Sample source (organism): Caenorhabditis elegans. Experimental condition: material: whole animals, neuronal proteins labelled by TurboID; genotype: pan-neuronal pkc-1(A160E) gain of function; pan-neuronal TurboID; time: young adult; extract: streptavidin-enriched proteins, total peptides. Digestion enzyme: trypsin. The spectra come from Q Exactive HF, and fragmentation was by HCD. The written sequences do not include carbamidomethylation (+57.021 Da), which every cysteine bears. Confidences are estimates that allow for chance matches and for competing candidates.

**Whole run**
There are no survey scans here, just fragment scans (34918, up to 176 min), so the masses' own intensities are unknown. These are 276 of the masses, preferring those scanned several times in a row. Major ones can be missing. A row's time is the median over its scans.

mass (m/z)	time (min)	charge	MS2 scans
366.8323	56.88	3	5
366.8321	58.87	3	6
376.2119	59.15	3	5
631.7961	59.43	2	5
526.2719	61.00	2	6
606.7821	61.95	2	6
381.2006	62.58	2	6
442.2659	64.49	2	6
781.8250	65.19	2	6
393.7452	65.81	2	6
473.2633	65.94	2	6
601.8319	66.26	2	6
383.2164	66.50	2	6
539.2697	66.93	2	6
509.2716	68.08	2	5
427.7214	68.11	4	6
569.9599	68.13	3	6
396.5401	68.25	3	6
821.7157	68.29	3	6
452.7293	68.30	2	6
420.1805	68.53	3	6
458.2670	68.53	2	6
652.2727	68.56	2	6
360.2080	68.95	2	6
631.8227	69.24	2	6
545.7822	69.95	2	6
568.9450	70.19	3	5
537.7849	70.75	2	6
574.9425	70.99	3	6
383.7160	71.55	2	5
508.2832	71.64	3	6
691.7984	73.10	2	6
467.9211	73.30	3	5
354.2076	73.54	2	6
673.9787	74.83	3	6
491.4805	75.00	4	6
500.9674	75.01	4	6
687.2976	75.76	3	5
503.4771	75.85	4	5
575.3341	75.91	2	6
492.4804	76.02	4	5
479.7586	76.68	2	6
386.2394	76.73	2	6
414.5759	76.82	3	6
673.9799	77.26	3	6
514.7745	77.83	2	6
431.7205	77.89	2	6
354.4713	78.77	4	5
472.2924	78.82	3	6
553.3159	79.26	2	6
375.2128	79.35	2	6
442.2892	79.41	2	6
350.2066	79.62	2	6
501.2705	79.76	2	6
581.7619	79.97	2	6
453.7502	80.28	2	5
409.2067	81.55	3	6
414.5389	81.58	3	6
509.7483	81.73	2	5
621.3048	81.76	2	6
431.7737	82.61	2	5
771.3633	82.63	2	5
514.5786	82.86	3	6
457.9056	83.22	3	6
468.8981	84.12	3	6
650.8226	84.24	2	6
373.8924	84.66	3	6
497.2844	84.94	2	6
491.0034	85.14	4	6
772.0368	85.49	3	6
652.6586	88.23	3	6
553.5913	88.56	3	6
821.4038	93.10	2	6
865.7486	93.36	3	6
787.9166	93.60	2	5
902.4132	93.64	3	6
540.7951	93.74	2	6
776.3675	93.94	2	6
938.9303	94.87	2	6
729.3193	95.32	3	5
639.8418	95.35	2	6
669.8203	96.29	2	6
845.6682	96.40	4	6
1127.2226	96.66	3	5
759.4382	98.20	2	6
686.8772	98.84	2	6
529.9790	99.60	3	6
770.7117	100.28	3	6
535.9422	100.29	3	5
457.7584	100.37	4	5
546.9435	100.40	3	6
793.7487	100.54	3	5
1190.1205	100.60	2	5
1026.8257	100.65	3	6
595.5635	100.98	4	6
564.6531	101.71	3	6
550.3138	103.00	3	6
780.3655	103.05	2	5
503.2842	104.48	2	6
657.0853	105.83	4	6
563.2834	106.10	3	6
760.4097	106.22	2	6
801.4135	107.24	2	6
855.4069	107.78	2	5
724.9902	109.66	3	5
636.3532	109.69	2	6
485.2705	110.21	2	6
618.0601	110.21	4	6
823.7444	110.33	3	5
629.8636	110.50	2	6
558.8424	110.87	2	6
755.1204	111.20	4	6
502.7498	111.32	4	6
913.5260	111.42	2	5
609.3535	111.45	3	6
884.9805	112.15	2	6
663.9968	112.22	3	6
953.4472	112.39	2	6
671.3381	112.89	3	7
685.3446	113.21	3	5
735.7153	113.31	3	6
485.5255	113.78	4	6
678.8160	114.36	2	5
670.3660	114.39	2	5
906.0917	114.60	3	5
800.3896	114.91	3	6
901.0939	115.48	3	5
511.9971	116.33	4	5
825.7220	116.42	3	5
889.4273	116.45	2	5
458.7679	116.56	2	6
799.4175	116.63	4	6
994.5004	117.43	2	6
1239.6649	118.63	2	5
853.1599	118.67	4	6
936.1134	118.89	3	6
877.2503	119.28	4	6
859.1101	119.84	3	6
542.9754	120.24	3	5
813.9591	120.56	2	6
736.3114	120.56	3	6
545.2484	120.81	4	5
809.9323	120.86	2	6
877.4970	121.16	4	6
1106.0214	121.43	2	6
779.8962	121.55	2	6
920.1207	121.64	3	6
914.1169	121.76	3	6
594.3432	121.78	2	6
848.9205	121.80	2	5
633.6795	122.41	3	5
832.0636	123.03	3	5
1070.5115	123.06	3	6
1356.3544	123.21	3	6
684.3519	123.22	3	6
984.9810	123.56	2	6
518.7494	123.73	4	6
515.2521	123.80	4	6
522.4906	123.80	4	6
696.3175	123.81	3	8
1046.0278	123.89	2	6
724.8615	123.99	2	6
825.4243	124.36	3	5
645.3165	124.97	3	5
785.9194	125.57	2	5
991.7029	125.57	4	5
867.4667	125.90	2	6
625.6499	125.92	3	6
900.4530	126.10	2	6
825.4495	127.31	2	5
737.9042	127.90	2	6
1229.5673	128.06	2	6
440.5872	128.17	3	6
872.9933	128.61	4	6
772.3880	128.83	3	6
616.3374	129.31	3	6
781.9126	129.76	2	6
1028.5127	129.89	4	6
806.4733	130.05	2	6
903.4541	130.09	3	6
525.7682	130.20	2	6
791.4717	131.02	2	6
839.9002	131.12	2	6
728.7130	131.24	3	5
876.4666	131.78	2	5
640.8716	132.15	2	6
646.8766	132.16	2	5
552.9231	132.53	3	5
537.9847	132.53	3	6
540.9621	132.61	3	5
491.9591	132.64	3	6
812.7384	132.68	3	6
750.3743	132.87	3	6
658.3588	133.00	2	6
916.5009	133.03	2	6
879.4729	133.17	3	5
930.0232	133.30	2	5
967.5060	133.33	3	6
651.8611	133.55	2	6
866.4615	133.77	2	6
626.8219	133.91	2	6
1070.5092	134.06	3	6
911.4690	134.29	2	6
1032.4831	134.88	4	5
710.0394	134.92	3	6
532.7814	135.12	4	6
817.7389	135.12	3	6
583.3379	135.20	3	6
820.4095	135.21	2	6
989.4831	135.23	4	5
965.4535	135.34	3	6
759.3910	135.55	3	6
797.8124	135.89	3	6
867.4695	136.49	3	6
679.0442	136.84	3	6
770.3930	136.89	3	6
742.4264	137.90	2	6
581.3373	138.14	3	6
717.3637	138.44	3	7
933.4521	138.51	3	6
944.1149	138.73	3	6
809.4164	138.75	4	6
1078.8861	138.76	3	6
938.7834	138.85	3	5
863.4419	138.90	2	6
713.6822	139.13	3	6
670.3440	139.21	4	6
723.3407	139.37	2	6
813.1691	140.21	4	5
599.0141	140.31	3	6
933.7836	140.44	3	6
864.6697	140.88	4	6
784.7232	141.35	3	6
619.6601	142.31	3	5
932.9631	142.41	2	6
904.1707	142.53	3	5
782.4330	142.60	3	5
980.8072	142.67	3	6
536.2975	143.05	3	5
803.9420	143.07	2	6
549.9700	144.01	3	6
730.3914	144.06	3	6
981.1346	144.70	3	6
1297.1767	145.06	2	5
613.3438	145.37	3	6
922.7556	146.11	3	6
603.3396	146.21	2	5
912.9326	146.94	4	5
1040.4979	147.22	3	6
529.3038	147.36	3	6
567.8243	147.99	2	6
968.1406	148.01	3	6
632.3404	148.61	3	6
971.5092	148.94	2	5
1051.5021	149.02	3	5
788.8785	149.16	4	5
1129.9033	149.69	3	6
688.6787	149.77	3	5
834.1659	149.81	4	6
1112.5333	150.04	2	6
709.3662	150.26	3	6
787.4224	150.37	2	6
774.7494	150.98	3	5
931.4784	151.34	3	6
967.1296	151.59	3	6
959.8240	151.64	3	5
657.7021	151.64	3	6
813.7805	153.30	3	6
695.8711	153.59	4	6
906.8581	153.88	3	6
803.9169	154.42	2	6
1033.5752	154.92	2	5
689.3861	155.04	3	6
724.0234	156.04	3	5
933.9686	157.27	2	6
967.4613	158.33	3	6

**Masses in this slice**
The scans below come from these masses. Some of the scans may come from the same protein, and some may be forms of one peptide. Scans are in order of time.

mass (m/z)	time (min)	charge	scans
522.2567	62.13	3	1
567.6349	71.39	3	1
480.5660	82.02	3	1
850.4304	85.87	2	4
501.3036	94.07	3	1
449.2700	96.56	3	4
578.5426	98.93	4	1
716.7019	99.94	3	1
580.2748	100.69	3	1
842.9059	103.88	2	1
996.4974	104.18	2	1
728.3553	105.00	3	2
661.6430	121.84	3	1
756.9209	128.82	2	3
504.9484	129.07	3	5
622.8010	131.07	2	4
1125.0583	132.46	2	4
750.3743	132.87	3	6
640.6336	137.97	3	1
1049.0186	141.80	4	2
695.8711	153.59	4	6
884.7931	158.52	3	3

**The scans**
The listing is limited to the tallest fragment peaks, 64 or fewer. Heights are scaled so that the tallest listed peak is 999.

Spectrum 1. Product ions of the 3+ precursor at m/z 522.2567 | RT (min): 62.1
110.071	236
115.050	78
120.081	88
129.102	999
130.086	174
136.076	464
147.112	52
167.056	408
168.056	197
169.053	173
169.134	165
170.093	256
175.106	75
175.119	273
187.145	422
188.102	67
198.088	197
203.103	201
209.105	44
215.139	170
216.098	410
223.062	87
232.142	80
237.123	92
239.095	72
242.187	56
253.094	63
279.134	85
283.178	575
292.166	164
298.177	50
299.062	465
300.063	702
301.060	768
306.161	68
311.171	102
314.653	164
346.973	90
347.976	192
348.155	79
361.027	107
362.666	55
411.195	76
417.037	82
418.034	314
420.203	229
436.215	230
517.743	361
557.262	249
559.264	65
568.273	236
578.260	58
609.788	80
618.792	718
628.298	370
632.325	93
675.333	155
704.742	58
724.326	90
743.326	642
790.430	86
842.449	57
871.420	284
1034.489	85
Peaks accounted for:
175.119	y1
306.161	y2
420.203	y3
557.262	y4
279.134	y4++
628.298	y5
314.653	y5++
743.326	y6
871.420	y7
436.215	y7++
1034.489	y8
517.743	y8++
568.273	y9++
618.792	y10++
675.333	y11++
115.050	b2
216.098	b3
559.264	y9-H2O++
609.788	y10-H2O++
198.088	b3-H2O
311.171	b4-H2O
188.102	a3
175.106	int(TT-CO)
187.145	int(TI-CO)
203.103	int(TT)
209.105	int(AH)
215.139	int(TI)
292.166	int(YK)
110.071	immonium H
136.076	immonium Y
Top candidate: GGTITTYKDAHNMR
Certainty: very high, 99%
From: Elongation factor 2 (eef-2, P29691)

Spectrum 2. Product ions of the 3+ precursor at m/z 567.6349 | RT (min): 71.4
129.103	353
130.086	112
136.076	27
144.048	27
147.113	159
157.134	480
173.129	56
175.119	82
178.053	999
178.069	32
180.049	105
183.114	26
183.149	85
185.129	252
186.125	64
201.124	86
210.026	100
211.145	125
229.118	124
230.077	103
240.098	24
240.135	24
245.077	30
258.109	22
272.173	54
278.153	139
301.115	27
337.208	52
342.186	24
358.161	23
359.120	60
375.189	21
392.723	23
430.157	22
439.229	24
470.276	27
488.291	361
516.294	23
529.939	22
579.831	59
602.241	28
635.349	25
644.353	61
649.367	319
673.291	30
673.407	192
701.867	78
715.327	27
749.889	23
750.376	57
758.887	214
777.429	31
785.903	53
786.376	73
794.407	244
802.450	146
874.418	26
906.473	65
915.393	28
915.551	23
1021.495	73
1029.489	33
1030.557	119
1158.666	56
Peaks accounted for:
147.113	y1
278.153	y2
488.291	y4
673.407	y6
337.208	y6++
802.450	y7
1030.557	y9
1158.666	y10
579.831	y10++
644.353	y11++
701.867	y12++
758.887	y13++
794.407	y14++
529.939	y14+++
185.129	b2
129.103	y1-H2O
130.086	y1-NH3
470.276	y4-H2O
392.723	y7-H2O++
635.349	y11-H2O++
749.889	y13-H2O++
750.376	y13-NH3++
157.134	a2
183.149	int(PL-CO)
186.125	int(GK)
201.124	int(DL-CO)
211.145	int(PL)
229.118	int(DL)
230.077	int(ND)
245.077	int(DE)
301.115	int(AND)
342.186	int(PLM)
358.161	int(DLE)
359.120	int(NDE)
430.157	int(ANDE)
Top candidate: LANDEKDLEGKPLMK
Certainty: very high, 99%
From: Elongation factor 2 (eef-2, P29691)

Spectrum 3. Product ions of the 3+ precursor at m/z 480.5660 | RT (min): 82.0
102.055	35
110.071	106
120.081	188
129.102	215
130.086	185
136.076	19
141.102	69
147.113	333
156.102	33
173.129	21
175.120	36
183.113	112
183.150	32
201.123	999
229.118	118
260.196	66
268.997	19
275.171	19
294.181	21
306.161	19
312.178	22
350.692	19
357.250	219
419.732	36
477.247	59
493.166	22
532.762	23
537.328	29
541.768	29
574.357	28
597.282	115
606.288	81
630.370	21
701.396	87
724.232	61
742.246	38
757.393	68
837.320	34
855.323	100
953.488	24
Peaks accounted for:
147.113	y1
260.196	y2
357.250	y3
630.370	y5
701.396	y6
419.732	y7++
953.488	y8
477.247	y8++
541.768	y9++
606.288	y10++
229.118	b2
129.102	y1-H2O
130.086	y1-NH3
532.762	y9-H2O++
597.282	y10-H2O++
201.123	a2
102.055	immonium E
110.071	immonium H
Top candidate: DLEEDHACIPLK
Certainty: very high, 99%
From: Elongation factor 2 (eef-2, P29691)

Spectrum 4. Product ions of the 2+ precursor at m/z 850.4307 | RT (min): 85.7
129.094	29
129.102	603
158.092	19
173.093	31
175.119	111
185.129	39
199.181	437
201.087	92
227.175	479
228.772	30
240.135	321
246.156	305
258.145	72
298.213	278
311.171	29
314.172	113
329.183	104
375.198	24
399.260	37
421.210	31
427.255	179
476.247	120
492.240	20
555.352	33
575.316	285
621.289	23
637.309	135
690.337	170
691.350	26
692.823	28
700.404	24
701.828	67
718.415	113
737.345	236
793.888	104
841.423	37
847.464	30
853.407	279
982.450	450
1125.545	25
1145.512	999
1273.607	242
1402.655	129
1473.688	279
Peaks accounted for:
175.119	y1
246.156	y2
375.198	y3
476.247	y4
575.316	y5
690.337	y6
853.407	y7
982.450	y8
1145.512	y9
1273.607	y10
637.309	y10++
1402.655	y11
701.828	y11++
1473.688	y12
737.345	y12++
793.888	y13++
227.175	b2
298.213	b3
427.255	b4
555.352	b5
718.415	b6
847.464	b7
1125.545	b9
158.092	y1-NH3
692.823	y11-H2O++
700.404	b6-H2O
199.181	a2
399.260	a4
841.423	parent-H2O++
173.093	int(AE-CO)
185.129	int(LA)
201.087	int(AE)
240.135	int(EK-H2O)
258.145	int(EK)
311.171	int(AEK-H2O)
314.172	int(LAE)
329.183	int(AEK)
421.210	int(EKY)
Top candidate: ILAEKYEYDVTEAR
Certainty: very high, 99%
From: Elongation factor 2 (eef-2, P29691)

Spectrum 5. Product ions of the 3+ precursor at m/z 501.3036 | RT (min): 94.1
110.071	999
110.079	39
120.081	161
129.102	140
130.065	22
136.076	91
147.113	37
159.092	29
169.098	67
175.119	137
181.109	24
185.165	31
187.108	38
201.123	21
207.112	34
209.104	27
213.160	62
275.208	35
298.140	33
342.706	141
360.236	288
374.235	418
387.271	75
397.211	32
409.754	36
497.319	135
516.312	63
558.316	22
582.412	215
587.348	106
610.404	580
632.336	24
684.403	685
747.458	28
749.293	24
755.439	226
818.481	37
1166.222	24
Peaks accounted for:
175.119	y1
387.271	y3
516.312	y4
587.348	y5
684.403	y6
342.706	y6++
755.439	y7
497.319	b4
610.404	b5
747.458	b6
374.235	b6++
409.754	b7++
558.316	b10++
582.412	a5
169.098	int(AP)
181.109	int(HA-CO)
185.165	int(VL-CO)
209.104	int(HA)
213.160	int(VL)
298.140	int(PAE)
397.211	int(PAEV)
110.071	immonium H
Top candidate: RLINLHAPAEVLR
Certainty: very high, 99%
From: Small ribosomal subunit protein uS10 (rps-20, Q8WQA8)

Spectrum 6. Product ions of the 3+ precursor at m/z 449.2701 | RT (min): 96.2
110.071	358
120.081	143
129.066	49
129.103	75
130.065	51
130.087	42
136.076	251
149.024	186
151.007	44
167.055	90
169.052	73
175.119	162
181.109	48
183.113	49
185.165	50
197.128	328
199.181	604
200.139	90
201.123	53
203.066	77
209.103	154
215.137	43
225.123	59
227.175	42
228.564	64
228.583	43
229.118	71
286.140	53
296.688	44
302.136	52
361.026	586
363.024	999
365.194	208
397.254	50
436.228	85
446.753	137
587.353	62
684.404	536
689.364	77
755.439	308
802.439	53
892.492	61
Relative to scan 5, this peptide measures about 156.10 Da lighter. Recurring here: scan 5's y1, y5, y6 and y7.
Peaks accounted for:
175.119	y1
587.353	y5
684.404	y6
755.439	y7
892.492	y8
446.753	y8++
227.175	b2
199.181	a2
365.194	int(NLH)
436.228	int(NLHA)
110.071	immonium H
Top candidate: LINLHAPAEVLR
Certainty: very high, 99%
From: Small ribosomal subunit protein uS10 (rps-20, Q8WQA8)

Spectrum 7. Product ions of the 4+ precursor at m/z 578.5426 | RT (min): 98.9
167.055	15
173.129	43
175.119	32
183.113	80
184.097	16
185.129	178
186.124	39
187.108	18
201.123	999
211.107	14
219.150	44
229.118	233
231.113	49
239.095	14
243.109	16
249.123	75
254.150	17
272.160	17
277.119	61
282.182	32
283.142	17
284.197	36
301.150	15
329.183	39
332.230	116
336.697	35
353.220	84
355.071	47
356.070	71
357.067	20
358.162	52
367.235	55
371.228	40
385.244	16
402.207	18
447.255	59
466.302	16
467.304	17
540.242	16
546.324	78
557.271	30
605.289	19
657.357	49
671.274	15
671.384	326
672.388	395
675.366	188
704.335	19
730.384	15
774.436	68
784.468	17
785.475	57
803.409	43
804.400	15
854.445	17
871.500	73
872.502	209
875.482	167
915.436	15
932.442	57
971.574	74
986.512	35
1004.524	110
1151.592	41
Peaks accounted for:
332.230	y3
447.255	y4
546.324	y5
675.366	y6
774.436	y7
875.482	y8
1004.524	y9
1151.592	y10
229.118	b2
358.162	b3
657.357	y6-H2O
329.183	y6-H2O++
986.512	y9-H2O
211.107	b2-H2O
201.123	a2
186.124	int(KG)
243.109	int(NQ)
249.123	int(EF-CO)
277.119	int(EF)
301.150	int(DGK)
Top candidate: DLEFVKGENQFETVEVDGKK
Certainty: very high, 99%
From: Elongation factor 2 (eef-2, P29691)
Another precursor seems to contribute: ALVSLPTGAGIR/2 at m/z 577.85, with y1 175.119, b2 185.129, b3 284.197, b4 371.228, y7 671.384, y8 784.468, y9 871.500

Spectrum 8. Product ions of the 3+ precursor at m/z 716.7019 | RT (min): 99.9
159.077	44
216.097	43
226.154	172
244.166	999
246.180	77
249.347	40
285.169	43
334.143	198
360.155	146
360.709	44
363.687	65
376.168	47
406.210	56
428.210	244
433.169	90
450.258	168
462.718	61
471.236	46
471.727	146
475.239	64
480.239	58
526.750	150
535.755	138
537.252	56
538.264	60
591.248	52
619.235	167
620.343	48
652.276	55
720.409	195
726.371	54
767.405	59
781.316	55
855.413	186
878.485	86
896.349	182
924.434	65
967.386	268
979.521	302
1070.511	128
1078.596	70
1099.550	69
Peaks accounted for:
246.180	y2
720.409	y6
360.709	y6++
878.485	y8
979.521	y9
1078.596	y10
450.258	b4
726.371	b6
363.687	b6++
855.413	b7
428.210	b7++
471.727	b8++
1070.511	b9
535.755	b9++
924.434	b8-H2O
462.718	b8-H2O++
526.750	b9-H2O++
159.077	int(TG)
216.097	int(SQ)
376.168	int(PMF)
475.239	int(PMFV)
Top candidate: RGHVFEESQVTGTPMFVVK
Certainty: very high, 99%
From: Elongation factor 2 (eef-2, P29691)
Another precursor seems to contribute: VSM(+15.99)IPGYDGEIADEDMCVK/3 at m/z 715.64, with b3 334.143, y3 406.210, y4 537.252, y5 652.276, y7 896.349, y8 967.386

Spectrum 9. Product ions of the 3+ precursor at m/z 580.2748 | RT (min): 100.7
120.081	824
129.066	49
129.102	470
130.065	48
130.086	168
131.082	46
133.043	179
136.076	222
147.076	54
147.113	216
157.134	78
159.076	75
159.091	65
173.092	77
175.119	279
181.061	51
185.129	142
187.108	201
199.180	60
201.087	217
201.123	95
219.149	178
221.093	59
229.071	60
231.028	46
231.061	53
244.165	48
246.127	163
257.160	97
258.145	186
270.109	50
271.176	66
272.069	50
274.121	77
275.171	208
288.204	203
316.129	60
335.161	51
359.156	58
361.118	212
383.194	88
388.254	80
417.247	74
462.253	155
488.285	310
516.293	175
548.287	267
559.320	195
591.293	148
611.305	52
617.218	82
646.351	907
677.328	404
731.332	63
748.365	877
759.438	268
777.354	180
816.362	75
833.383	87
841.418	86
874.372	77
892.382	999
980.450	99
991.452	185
Peaks accounted for:
147.113	y1
275.171	y2
388.254	y3
548.287	y4
677.328	y5
748.365	y6
462.253	b3
591.293	b4
777.354	b6
892.382	b7
991.452	b8
129.102	y1-H2O
130.086	y1-NH3
257.160	y2-H2O
258.145	y2-NH3
731.332	y6-NH3
874.372	b7-H2O
173.092	int(EA-CO)
201.087	int(EA)
231.061	int(DD)
246.127	int(CL-CO)
274.121	int(CL)
316.129	int(WE)
361.118	int(AEC)
120.081	immonium F
133.043	immonium C(cam)
159.091	immonium W
Top candidate: KFWEADDVAECLQK
Certainty: very high, 99%
From: Protein phosphatase ppm-1.G (ppm-1.G, P49595)

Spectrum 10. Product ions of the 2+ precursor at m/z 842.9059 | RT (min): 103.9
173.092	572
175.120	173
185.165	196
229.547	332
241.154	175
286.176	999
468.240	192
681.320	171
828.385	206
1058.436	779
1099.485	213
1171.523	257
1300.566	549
Peaks accounted for:
175.120	y1
681.320	y7
828.385	y8
1058.436	y10
1171.523	y11
1300.566	y12
173.092	b2
286.176	b3
Top candidate: TALVELDDFSSGTSSR
Certainty: very high, 99%
From: Probable glycerol-3-phosphate dehydrogenase, mitochondrial (gpdh-3, P90795)

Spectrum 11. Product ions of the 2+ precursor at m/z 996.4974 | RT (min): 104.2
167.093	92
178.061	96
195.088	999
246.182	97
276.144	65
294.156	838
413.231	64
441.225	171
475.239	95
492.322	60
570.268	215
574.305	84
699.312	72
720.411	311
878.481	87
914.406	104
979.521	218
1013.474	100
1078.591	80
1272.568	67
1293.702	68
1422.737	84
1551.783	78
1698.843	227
Compared with scan 8, the neutral mass is about 156.10 Da lighter. Recurring here: scan 8's y2, y6, y8, y9 and y10. Moved by the same mass: that scan's b4 to 294.156 (b3 here), b6 to 570.268 (b5 here), b7 to 699.312 (b6 here), b9 to 914.406 (b8 here).
Peaks accounted for:
246.182	y2
492.322	y4
720.411	y6
878.481	y8
979.521	y9
1078.591	y10
1293.702	y12
1422.737	y13
1551.783	y14
1698.843	y15
195.088	b2
294.156	b3
441.225	b4
570.268	b5
699.312	b6
914.406	b8
1013.474	b9
1272.568	b12
276.144	b3-H2O
167.093	a2
413.231	a4
475.239	int(PMFV)
574.305	int(PMFVV)
Top candidate: GHVFEESQVTGTPMFVVK
Certainty: very high, 99%
From: Elongation factor 2 (eef-2, P29691)

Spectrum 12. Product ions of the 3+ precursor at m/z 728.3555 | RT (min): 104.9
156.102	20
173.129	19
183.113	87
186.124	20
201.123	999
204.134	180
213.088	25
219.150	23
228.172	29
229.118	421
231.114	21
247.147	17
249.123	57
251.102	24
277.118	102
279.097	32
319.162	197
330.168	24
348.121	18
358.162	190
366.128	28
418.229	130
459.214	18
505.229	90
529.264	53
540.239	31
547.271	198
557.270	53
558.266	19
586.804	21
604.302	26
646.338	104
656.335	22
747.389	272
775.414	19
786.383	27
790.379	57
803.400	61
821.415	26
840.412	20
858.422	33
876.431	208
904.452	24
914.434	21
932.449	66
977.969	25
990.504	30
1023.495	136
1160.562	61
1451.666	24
Against scan 7, this peptide measures about 128.10 Da lighter. Recurring here: that scan's b2 and b3. Moved by the same mass: scan 7's y3 to 204.134 (y2 here), y4 to 319.162 (y3 here), y5 to 418.229 (y4 here), y6 to 547.271 (y5 here), y7 to 646.338 (y6 here).
Peaks accounted for:
204.134	y2
319.162	y3
418.229	y4
547.271	y5
646.338	y6
747.389	y7
876.431	y8
1023.495	y9
1451.666	y13
790.379	y14++
977.969	y17++
229.118	b2
358.162	b3
505.229	b4
604.302	b5
1160.562	b10
186.124	y2-H2O
529.264	y5-H2O
858.422	y8-H2O
904.452	y16-H2O++
201.123	a2
330.168	a3
228.172	int(VK)
249.123	int(EF-CO)
277.118	int(EF)
Top candidate: DLEFVKGENQFETVEVDGK
Certainty: very high, 99%
From: Elongation factor 2 (eef-2, P29691)

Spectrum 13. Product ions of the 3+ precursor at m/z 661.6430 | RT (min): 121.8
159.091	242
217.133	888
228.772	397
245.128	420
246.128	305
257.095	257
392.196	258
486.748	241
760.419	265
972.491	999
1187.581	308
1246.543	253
Peaks accounted for:
760.419	y6
972.491	y8
486.748	y8++
1187.581	y10
246.128	a2
217.133	int(PF-CO)
245.128	int(PF)
392.196	int(PFF)
Top candidate: LCPFFMTNPDSLHTFR
Certainty: low, 60%
From: Translation initiation factor eIF2B subunit beta (eif-2bbeta, Q9XWD5), if the peptide is right

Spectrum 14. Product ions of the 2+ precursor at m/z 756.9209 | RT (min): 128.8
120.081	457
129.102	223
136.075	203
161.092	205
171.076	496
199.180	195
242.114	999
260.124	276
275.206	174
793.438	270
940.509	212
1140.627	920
Peaks accounted for:
275.206	y2
793.438	y6
940.509	y7
1140.627	y9
260.124	b3
129.102	y1-H2O
171.076	b2-H2O
242.114	b3-H2O
161.092	a2
120.081	immonium F
Top candidate: STAISLFFELEKK
Certainty: high, 90%
From: Elongation factor 2 (eef-2, P29691)

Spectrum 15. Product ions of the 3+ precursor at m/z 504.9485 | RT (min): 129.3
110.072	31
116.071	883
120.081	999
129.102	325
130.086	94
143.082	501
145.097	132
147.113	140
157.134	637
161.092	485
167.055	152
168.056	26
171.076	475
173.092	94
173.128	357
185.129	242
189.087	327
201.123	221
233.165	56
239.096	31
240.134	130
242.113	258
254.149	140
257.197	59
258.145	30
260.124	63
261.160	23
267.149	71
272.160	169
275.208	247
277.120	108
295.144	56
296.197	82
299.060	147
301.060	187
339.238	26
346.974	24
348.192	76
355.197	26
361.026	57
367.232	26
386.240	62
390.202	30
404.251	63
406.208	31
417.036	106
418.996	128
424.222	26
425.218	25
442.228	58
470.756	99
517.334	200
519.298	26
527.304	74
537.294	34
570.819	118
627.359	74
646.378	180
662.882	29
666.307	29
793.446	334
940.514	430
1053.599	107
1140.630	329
The same neutral mass as scan 14, at another charge. Shared peaks include that scan's b3, y2, y6, y7 and y9.
Peaks accounted for:
147.113	y1
275.208	y2
404.251	y3
517.334	y4
646.378	y5
793.446	y6
940.514	y7
470.756	y7++
1053.599	y8
527.304	y8++
1140.630	y9
570.819	y9++
627.359	y10++
662.882	y11++
189.087	b2
260.124	b3
129.102	y1-H2O
130.086	y1-NH3
257.197	y2-H2O
386.240	y3-H2O
171.076	b2-H2O
242.113	b3-H2O
355.197	b4-H2O
442.228	b5-H2O
161.092	a2
145.097	int(TA-CO)
157.134	int(AI-CO)
173.092	int(TA)
173.128	int(IS-CO)
185.129	int(AI)
201.123	int(IS)
233.165	int(LF-CO)
240.134	int(EK-H2O)
254.149	int(AIS-H2O)
258.145	int(EK)
261.160	int(LF)
267.149	int(FF-CO)
272.160	int(AIS)
277.120	int(FE)
295.144	int(FF)
348.192	int(SLF)
390.202	int(FEL)
120.081	immonium F
Top candidate: STAISLFFELEKK
Certainty: very high, 99%
From: Elongation factor 2 (eef-2, P29691)

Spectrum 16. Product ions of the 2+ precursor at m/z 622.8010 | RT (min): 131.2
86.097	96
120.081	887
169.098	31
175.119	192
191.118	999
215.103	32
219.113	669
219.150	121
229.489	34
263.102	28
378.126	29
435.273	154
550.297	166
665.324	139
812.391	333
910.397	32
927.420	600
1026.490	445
Peaks accounted for:
175.119	y1
435.273	y3
550.297	y4
665.324	y5
812.391	y6
927.420	y7
1026.490	y8
219.113	b2
910.397	y7-NH3
191.118	a2
215.103	int(VD)
263.102	int(DF)
86.097	immonium L/I
120.081	immonium F
Top candidate: AFVDFDDFIR
Certainty: very high, 99%
From: Protein phosphatase ppm-1.G (ppm-1.G, P49595)

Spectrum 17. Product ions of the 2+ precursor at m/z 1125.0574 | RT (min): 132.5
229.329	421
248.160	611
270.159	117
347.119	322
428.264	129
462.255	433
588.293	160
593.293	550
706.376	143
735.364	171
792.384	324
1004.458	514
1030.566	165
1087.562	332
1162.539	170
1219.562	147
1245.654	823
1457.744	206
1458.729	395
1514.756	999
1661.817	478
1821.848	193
Peaks accounted for:
248.160	y2
462.255	y4
593.293	y5
706.376	y6
1030.566	y9
1087.562	y10
1245.654	y12
1457.744	y14
1514.756	y15
1661.817	y16
1821.848	y17
428.264	b3
588.293	b4
735.364	b5
792.384	b6
1004.458	b8
1162.539	b10
1219.562	b11
347.119	int(WC)
Top candidate: KIWCFGPDGTGPNLLMDVTK
Certainty: very high, 99%
From: Elongation factor 2 (eef-2, P29691)

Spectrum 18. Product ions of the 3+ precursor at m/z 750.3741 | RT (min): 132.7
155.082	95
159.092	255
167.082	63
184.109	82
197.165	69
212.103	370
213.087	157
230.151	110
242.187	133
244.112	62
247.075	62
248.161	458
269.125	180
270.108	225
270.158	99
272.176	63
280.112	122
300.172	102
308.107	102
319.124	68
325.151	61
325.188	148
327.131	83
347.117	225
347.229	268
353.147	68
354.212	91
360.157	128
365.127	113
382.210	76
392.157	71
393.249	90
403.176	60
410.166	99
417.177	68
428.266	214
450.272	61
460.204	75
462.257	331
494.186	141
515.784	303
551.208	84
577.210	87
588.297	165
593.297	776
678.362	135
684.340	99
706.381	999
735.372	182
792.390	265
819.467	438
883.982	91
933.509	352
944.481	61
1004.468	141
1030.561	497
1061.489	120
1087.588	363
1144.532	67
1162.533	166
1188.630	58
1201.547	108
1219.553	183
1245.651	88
The same neutral mass as scan 17, at another charge and at about the same time. Recurring here: that scan's b10, b11, y2, y4, y5, y6, y9 and y12.
Peaks accounted for:
248.161	y2
347.229	y3
462.257	y4
593.297	y5
706.381	y6
819.467	y7
933.509	y8
1030.561	y9
515.784	y9++
1087.588	y10
1188.630	y11
1245.651	y12
242.187	b2
428.266	b3
588.297	b4
735.372	b5
792.390	b6
1004.468	b8
1061.489	b9
1162.533	b10
1219.553	b11
230.151	y2-H2O
1144.532	b10-H2O
1201.547	b11-H2O
155.082	int(GP)
184.109	int(PN-CO)
212.103	int(PN)
213.087	int(PD)
247.075	int(MD)
269.125	int(GPN)
270.108	int(GPD)
272.176	int(IW-CO)
280.112	int(CF-CO)
300.172	int(IW)
308.107	int(CF)
319.124	int(WC-CO)
325.188	int(PNL)
327.131	int(GPDG)
347.117	int(WC)
360.157	int(LMD)
365.127	int(CFG)
382.210	int(GPNL)
417.177	int(FGPD)
460.204	int(IWC)
494.186	int(WCF)
551.208	int(WCFG)
684.340	int(PNLLMD)
159.092	immonium W
Top candidate: KIWCFGPDGTGPNLLMDVTK
Certainty: very high, 99%
From: Elongation factor 2 (eef-2, P29691)

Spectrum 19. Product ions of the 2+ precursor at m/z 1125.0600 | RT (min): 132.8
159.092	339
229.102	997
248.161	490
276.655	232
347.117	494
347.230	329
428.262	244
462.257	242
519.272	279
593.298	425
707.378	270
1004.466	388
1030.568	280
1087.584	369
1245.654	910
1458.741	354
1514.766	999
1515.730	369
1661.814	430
Same neutral mass as scan 18, at another charge and at about the same time. Shared peaks include that scan's b8, y2, y3, y4, y5, y9, y10 and y12.
Peaks accounted for:
248.161	y2
347.230	y3
462.257	y4
593.298	y5
1030.568	y9
1087.584	y10
1245.654	y12
1514.766	y15
1661.814	y16
1004.466	b8
347.117	int(WC)
159.092	immonium W
Top candidate: KIWCFGPDGTGPNLLMDVTK
Certainty: very high, 99%
From: Elongation factor 2 (eef-2, P29691)

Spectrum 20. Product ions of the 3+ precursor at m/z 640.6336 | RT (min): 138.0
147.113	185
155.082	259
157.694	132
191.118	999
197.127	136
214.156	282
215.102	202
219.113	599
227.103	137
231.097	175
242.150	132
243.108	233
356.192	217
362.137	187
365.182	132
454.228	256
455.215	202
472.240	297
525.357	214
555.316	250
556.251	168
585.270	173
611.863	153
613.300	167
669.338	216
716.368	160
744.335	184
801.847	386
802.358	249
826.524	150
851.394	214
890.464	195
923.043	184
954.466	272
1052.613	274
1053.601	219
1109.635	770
Peaks accounted for:
147.113	y1
365.182	y3
613.300	y10++
744.335	y12++
801.847	y13++
851.394	y14++
219.113	b2
191.118	a2
Top candidate: AFVDFDDFIRAEESMK
Certainty: high, 90%
From: Protein phosphatase ppm-1.G (ppm-1.G, P49595)
Another precursor seems to contribute: QITEMLPGILNQLGPESLTHLKK/4 at m/z 640.86, with b2 242.150, b4 472.240, b6 716.368, y9 1052.613, y10 1109.635

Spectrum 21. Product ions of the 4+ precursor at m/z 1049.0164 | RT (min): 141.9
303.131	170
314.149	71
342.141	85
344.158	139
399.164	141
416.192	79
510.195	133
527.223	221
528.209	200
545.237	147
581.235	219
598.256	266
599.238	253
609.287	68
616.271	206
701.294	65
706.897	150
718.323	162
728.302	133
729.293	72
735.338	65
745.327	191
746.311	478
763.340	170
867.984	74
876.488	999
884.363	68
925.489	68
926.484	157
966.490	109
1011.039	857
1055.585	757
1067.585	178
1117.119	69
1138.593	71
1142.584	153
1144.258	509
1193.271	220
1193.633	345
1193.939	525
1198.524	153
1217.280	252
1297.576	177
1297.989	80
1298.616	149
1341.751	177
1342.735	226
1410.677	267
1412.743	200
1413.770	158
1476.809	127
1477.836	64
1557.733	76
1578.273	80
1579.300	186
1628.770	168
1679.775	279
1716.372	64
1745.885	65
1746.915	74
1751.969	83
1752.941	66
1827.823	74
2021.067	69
Peaks accounted for:
1055.585	y9
1341.751	y12
706.897	y13++
1751.969	y16
876.488	y16++
2021.067	y19
1011.039	y19++
1067.585	y20++
1117.119	y21++
1144.258	y30+++
1193.271	y31+++
303.131	b3
545.237	b6
616.271	b7
763.340	b8
867.984	y16-NH3++
925.489	y17-NH3++
342.141	b4-H2O
399.164	b5-H2O
527.223	b6-H2O
528.209	b6-NH3
598.256	b7-H2O
599.238	b7-NH3
745.327	b8-H2O
746.311	b8-NH3
314.149	int(GGQA)
344.158	int(TGGQ)
609.287	int(PGDPLE)
Top candidate: SNTGGQAFPQCVFDHWQVLPGDPLEAGTKPNQIVLDTR
Certainty: high, 90%
From: Elongation factor 2 (eef-2, P29691)

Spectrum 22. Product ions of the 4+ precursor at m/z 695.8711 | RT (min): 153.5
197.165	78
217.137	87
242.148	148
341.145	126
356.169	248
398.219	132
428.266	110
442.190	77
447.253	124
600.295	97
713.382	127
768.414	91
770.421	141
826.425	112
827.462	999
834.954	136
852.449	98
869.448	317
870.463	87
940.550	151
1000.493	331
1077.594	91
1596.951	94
Peaks accounted for:
447.253	y4
827.462	y8
940.550	y9
1077.594	y10
770.421	y14++
428.266	b3
768.414	b7
869.448	b8
1000.493	b9
852.449	b15++
713.382	b19+++
242.148	int(LQ)
341.145	int(PAGD)
356.169	int(AFH)
398.219	int(FHL)
442.190	int(PAGDT)
Top candidate: KWLPAGDTMLQMIAFHLPSPVTAQK
Certainty: high, 90%
From: Elongation factor 2 (eef-2, P29691)

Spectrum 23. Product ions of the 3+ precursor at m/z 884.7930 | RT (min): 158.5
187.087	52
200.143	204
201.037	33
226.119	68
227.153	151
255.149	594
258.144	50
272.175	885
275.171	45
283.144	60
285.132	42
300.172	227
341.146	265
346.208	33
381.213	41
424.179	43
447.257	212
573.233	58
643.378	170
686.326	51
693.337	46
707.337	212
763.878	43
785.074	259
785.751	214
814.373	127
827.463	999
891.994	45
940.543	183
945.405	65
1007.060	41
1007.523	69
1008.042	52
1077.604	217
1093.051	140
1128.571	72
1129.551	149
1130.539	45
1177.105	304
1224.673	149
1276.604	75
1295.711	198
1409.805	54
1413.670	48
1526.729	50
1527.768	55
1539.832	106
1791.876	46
Compared with scan 22, the neutral mass is about 128.10 Da lighter. Shared peaks include that scan's y4, y8, y9 and y10. Shifted by that mass: scan 22's b3 to 300.172 (b2 here).
Peaks accounted for:
275.171	y2
346.208	y3
447.257	y4
643.378	y6
827.463	y8
940.543	y9
1077.604	y10
1224.673	y11
1295.711	y12
1539.832	y14
1093.051	y20++
1128.571	y21++
1177.105	y22++
785.074	y22+++
300.172	b2
258.144	y2-NH3
272.175	a2
226.119	int(PAG)
285.132	int(FH)
341.146	int(PAGD)
381.213	int(PSPV)
573.233	int(PAGDTM)
Top candidate: WLPAGDTMLQMIAFHLPSPVTAQK
Certainty: very high, 99%
From: Elongation factor 2 (eef-2, P29691)

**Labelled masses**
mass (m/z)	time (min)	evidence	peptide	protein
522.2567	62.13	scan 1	GGTITTYKDAHNMR	eef-2
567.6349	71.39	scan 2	LANDEKDLEGKPLMK	eef-2
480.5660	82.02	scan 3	DLEEDHACIPLK	eef-2
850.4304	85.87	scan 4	ILAEKYEYDVTEAR	eef-2
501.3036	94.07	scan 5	RLINLHAPAEVLR	rps-20
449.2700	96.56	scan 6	LINLHAPAEVLR	rps-20
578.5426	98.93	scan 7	DLEFVKGENQFETVEVDGKK	eef-2
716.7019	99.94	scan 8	RGHVFEESQVTGTPMFVVK	eef-2
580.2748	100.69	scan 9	KFWEADDVAECLQK	ppm-1.G
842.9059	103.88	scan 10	TALVELDDFSSGTSSR	gpdh-3
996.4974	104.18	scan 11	GHVFEESQVTGTPMFVVK	eef-2
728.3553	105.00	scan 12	DLEFVKGENQFETVEVDGK	eef-2
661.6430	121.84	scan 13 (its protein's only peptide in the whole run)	LCPFFMTNPDSLHTFR (uncertain)	eif-2bbeta, if the peptide is right (rests on one peptide)
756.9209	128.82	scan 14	STAISLFFELEKK	eef-2
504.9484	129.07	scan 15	STAISLFFELEKK	eef-2
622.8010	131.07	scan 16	AFVDFDDFIR	ppm-1.G
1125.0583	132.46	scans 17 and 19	KIWCFGPDGTGPNLLMDVTK	eef-2
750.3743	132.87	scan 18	KIWCFGPDGTGPNLLMDVTK	eef-2
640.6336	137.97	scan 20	AFVDFDDFIRAEESMK	ppm-1.G
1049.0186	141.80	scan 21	SNTGGQAFPQCVFDHWQVLPGDPLEAGTKPNQIVLDTR	eef-2
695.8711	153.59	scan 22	KWLPAGDTMLQMIAFHLPSPVTAQK	eef-2
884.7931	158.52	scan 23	WLPAGDTMLQMIAFHLPSPVTAQK	eef-2

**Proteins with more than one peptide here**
- Scans 1, 2, 3, 4, 7, 8, 11, 12, 14, 15, 17, 18, 19, 21, 22 and 23: 13 peptides of Elongation factor 2 (eef-2, P29691). These scans cover residues 72-104, 317-331, 336-360, 476-489, 554-565, 628-661, 761-779 and 796-833 of its 852 residues.
- Scans 5 and 6: 2 peptides of Small ribosomal subunit protein uS10 (rps-20, Q8WQA8). These scans cover residues 86-98 of its 117 residues.
- Scans 9, 16 and 20: 3 peptides of Protein phosphatase ppm-1.G (ppm-1.G, P49595). These scans cover residues 80-109 of its 491 residues.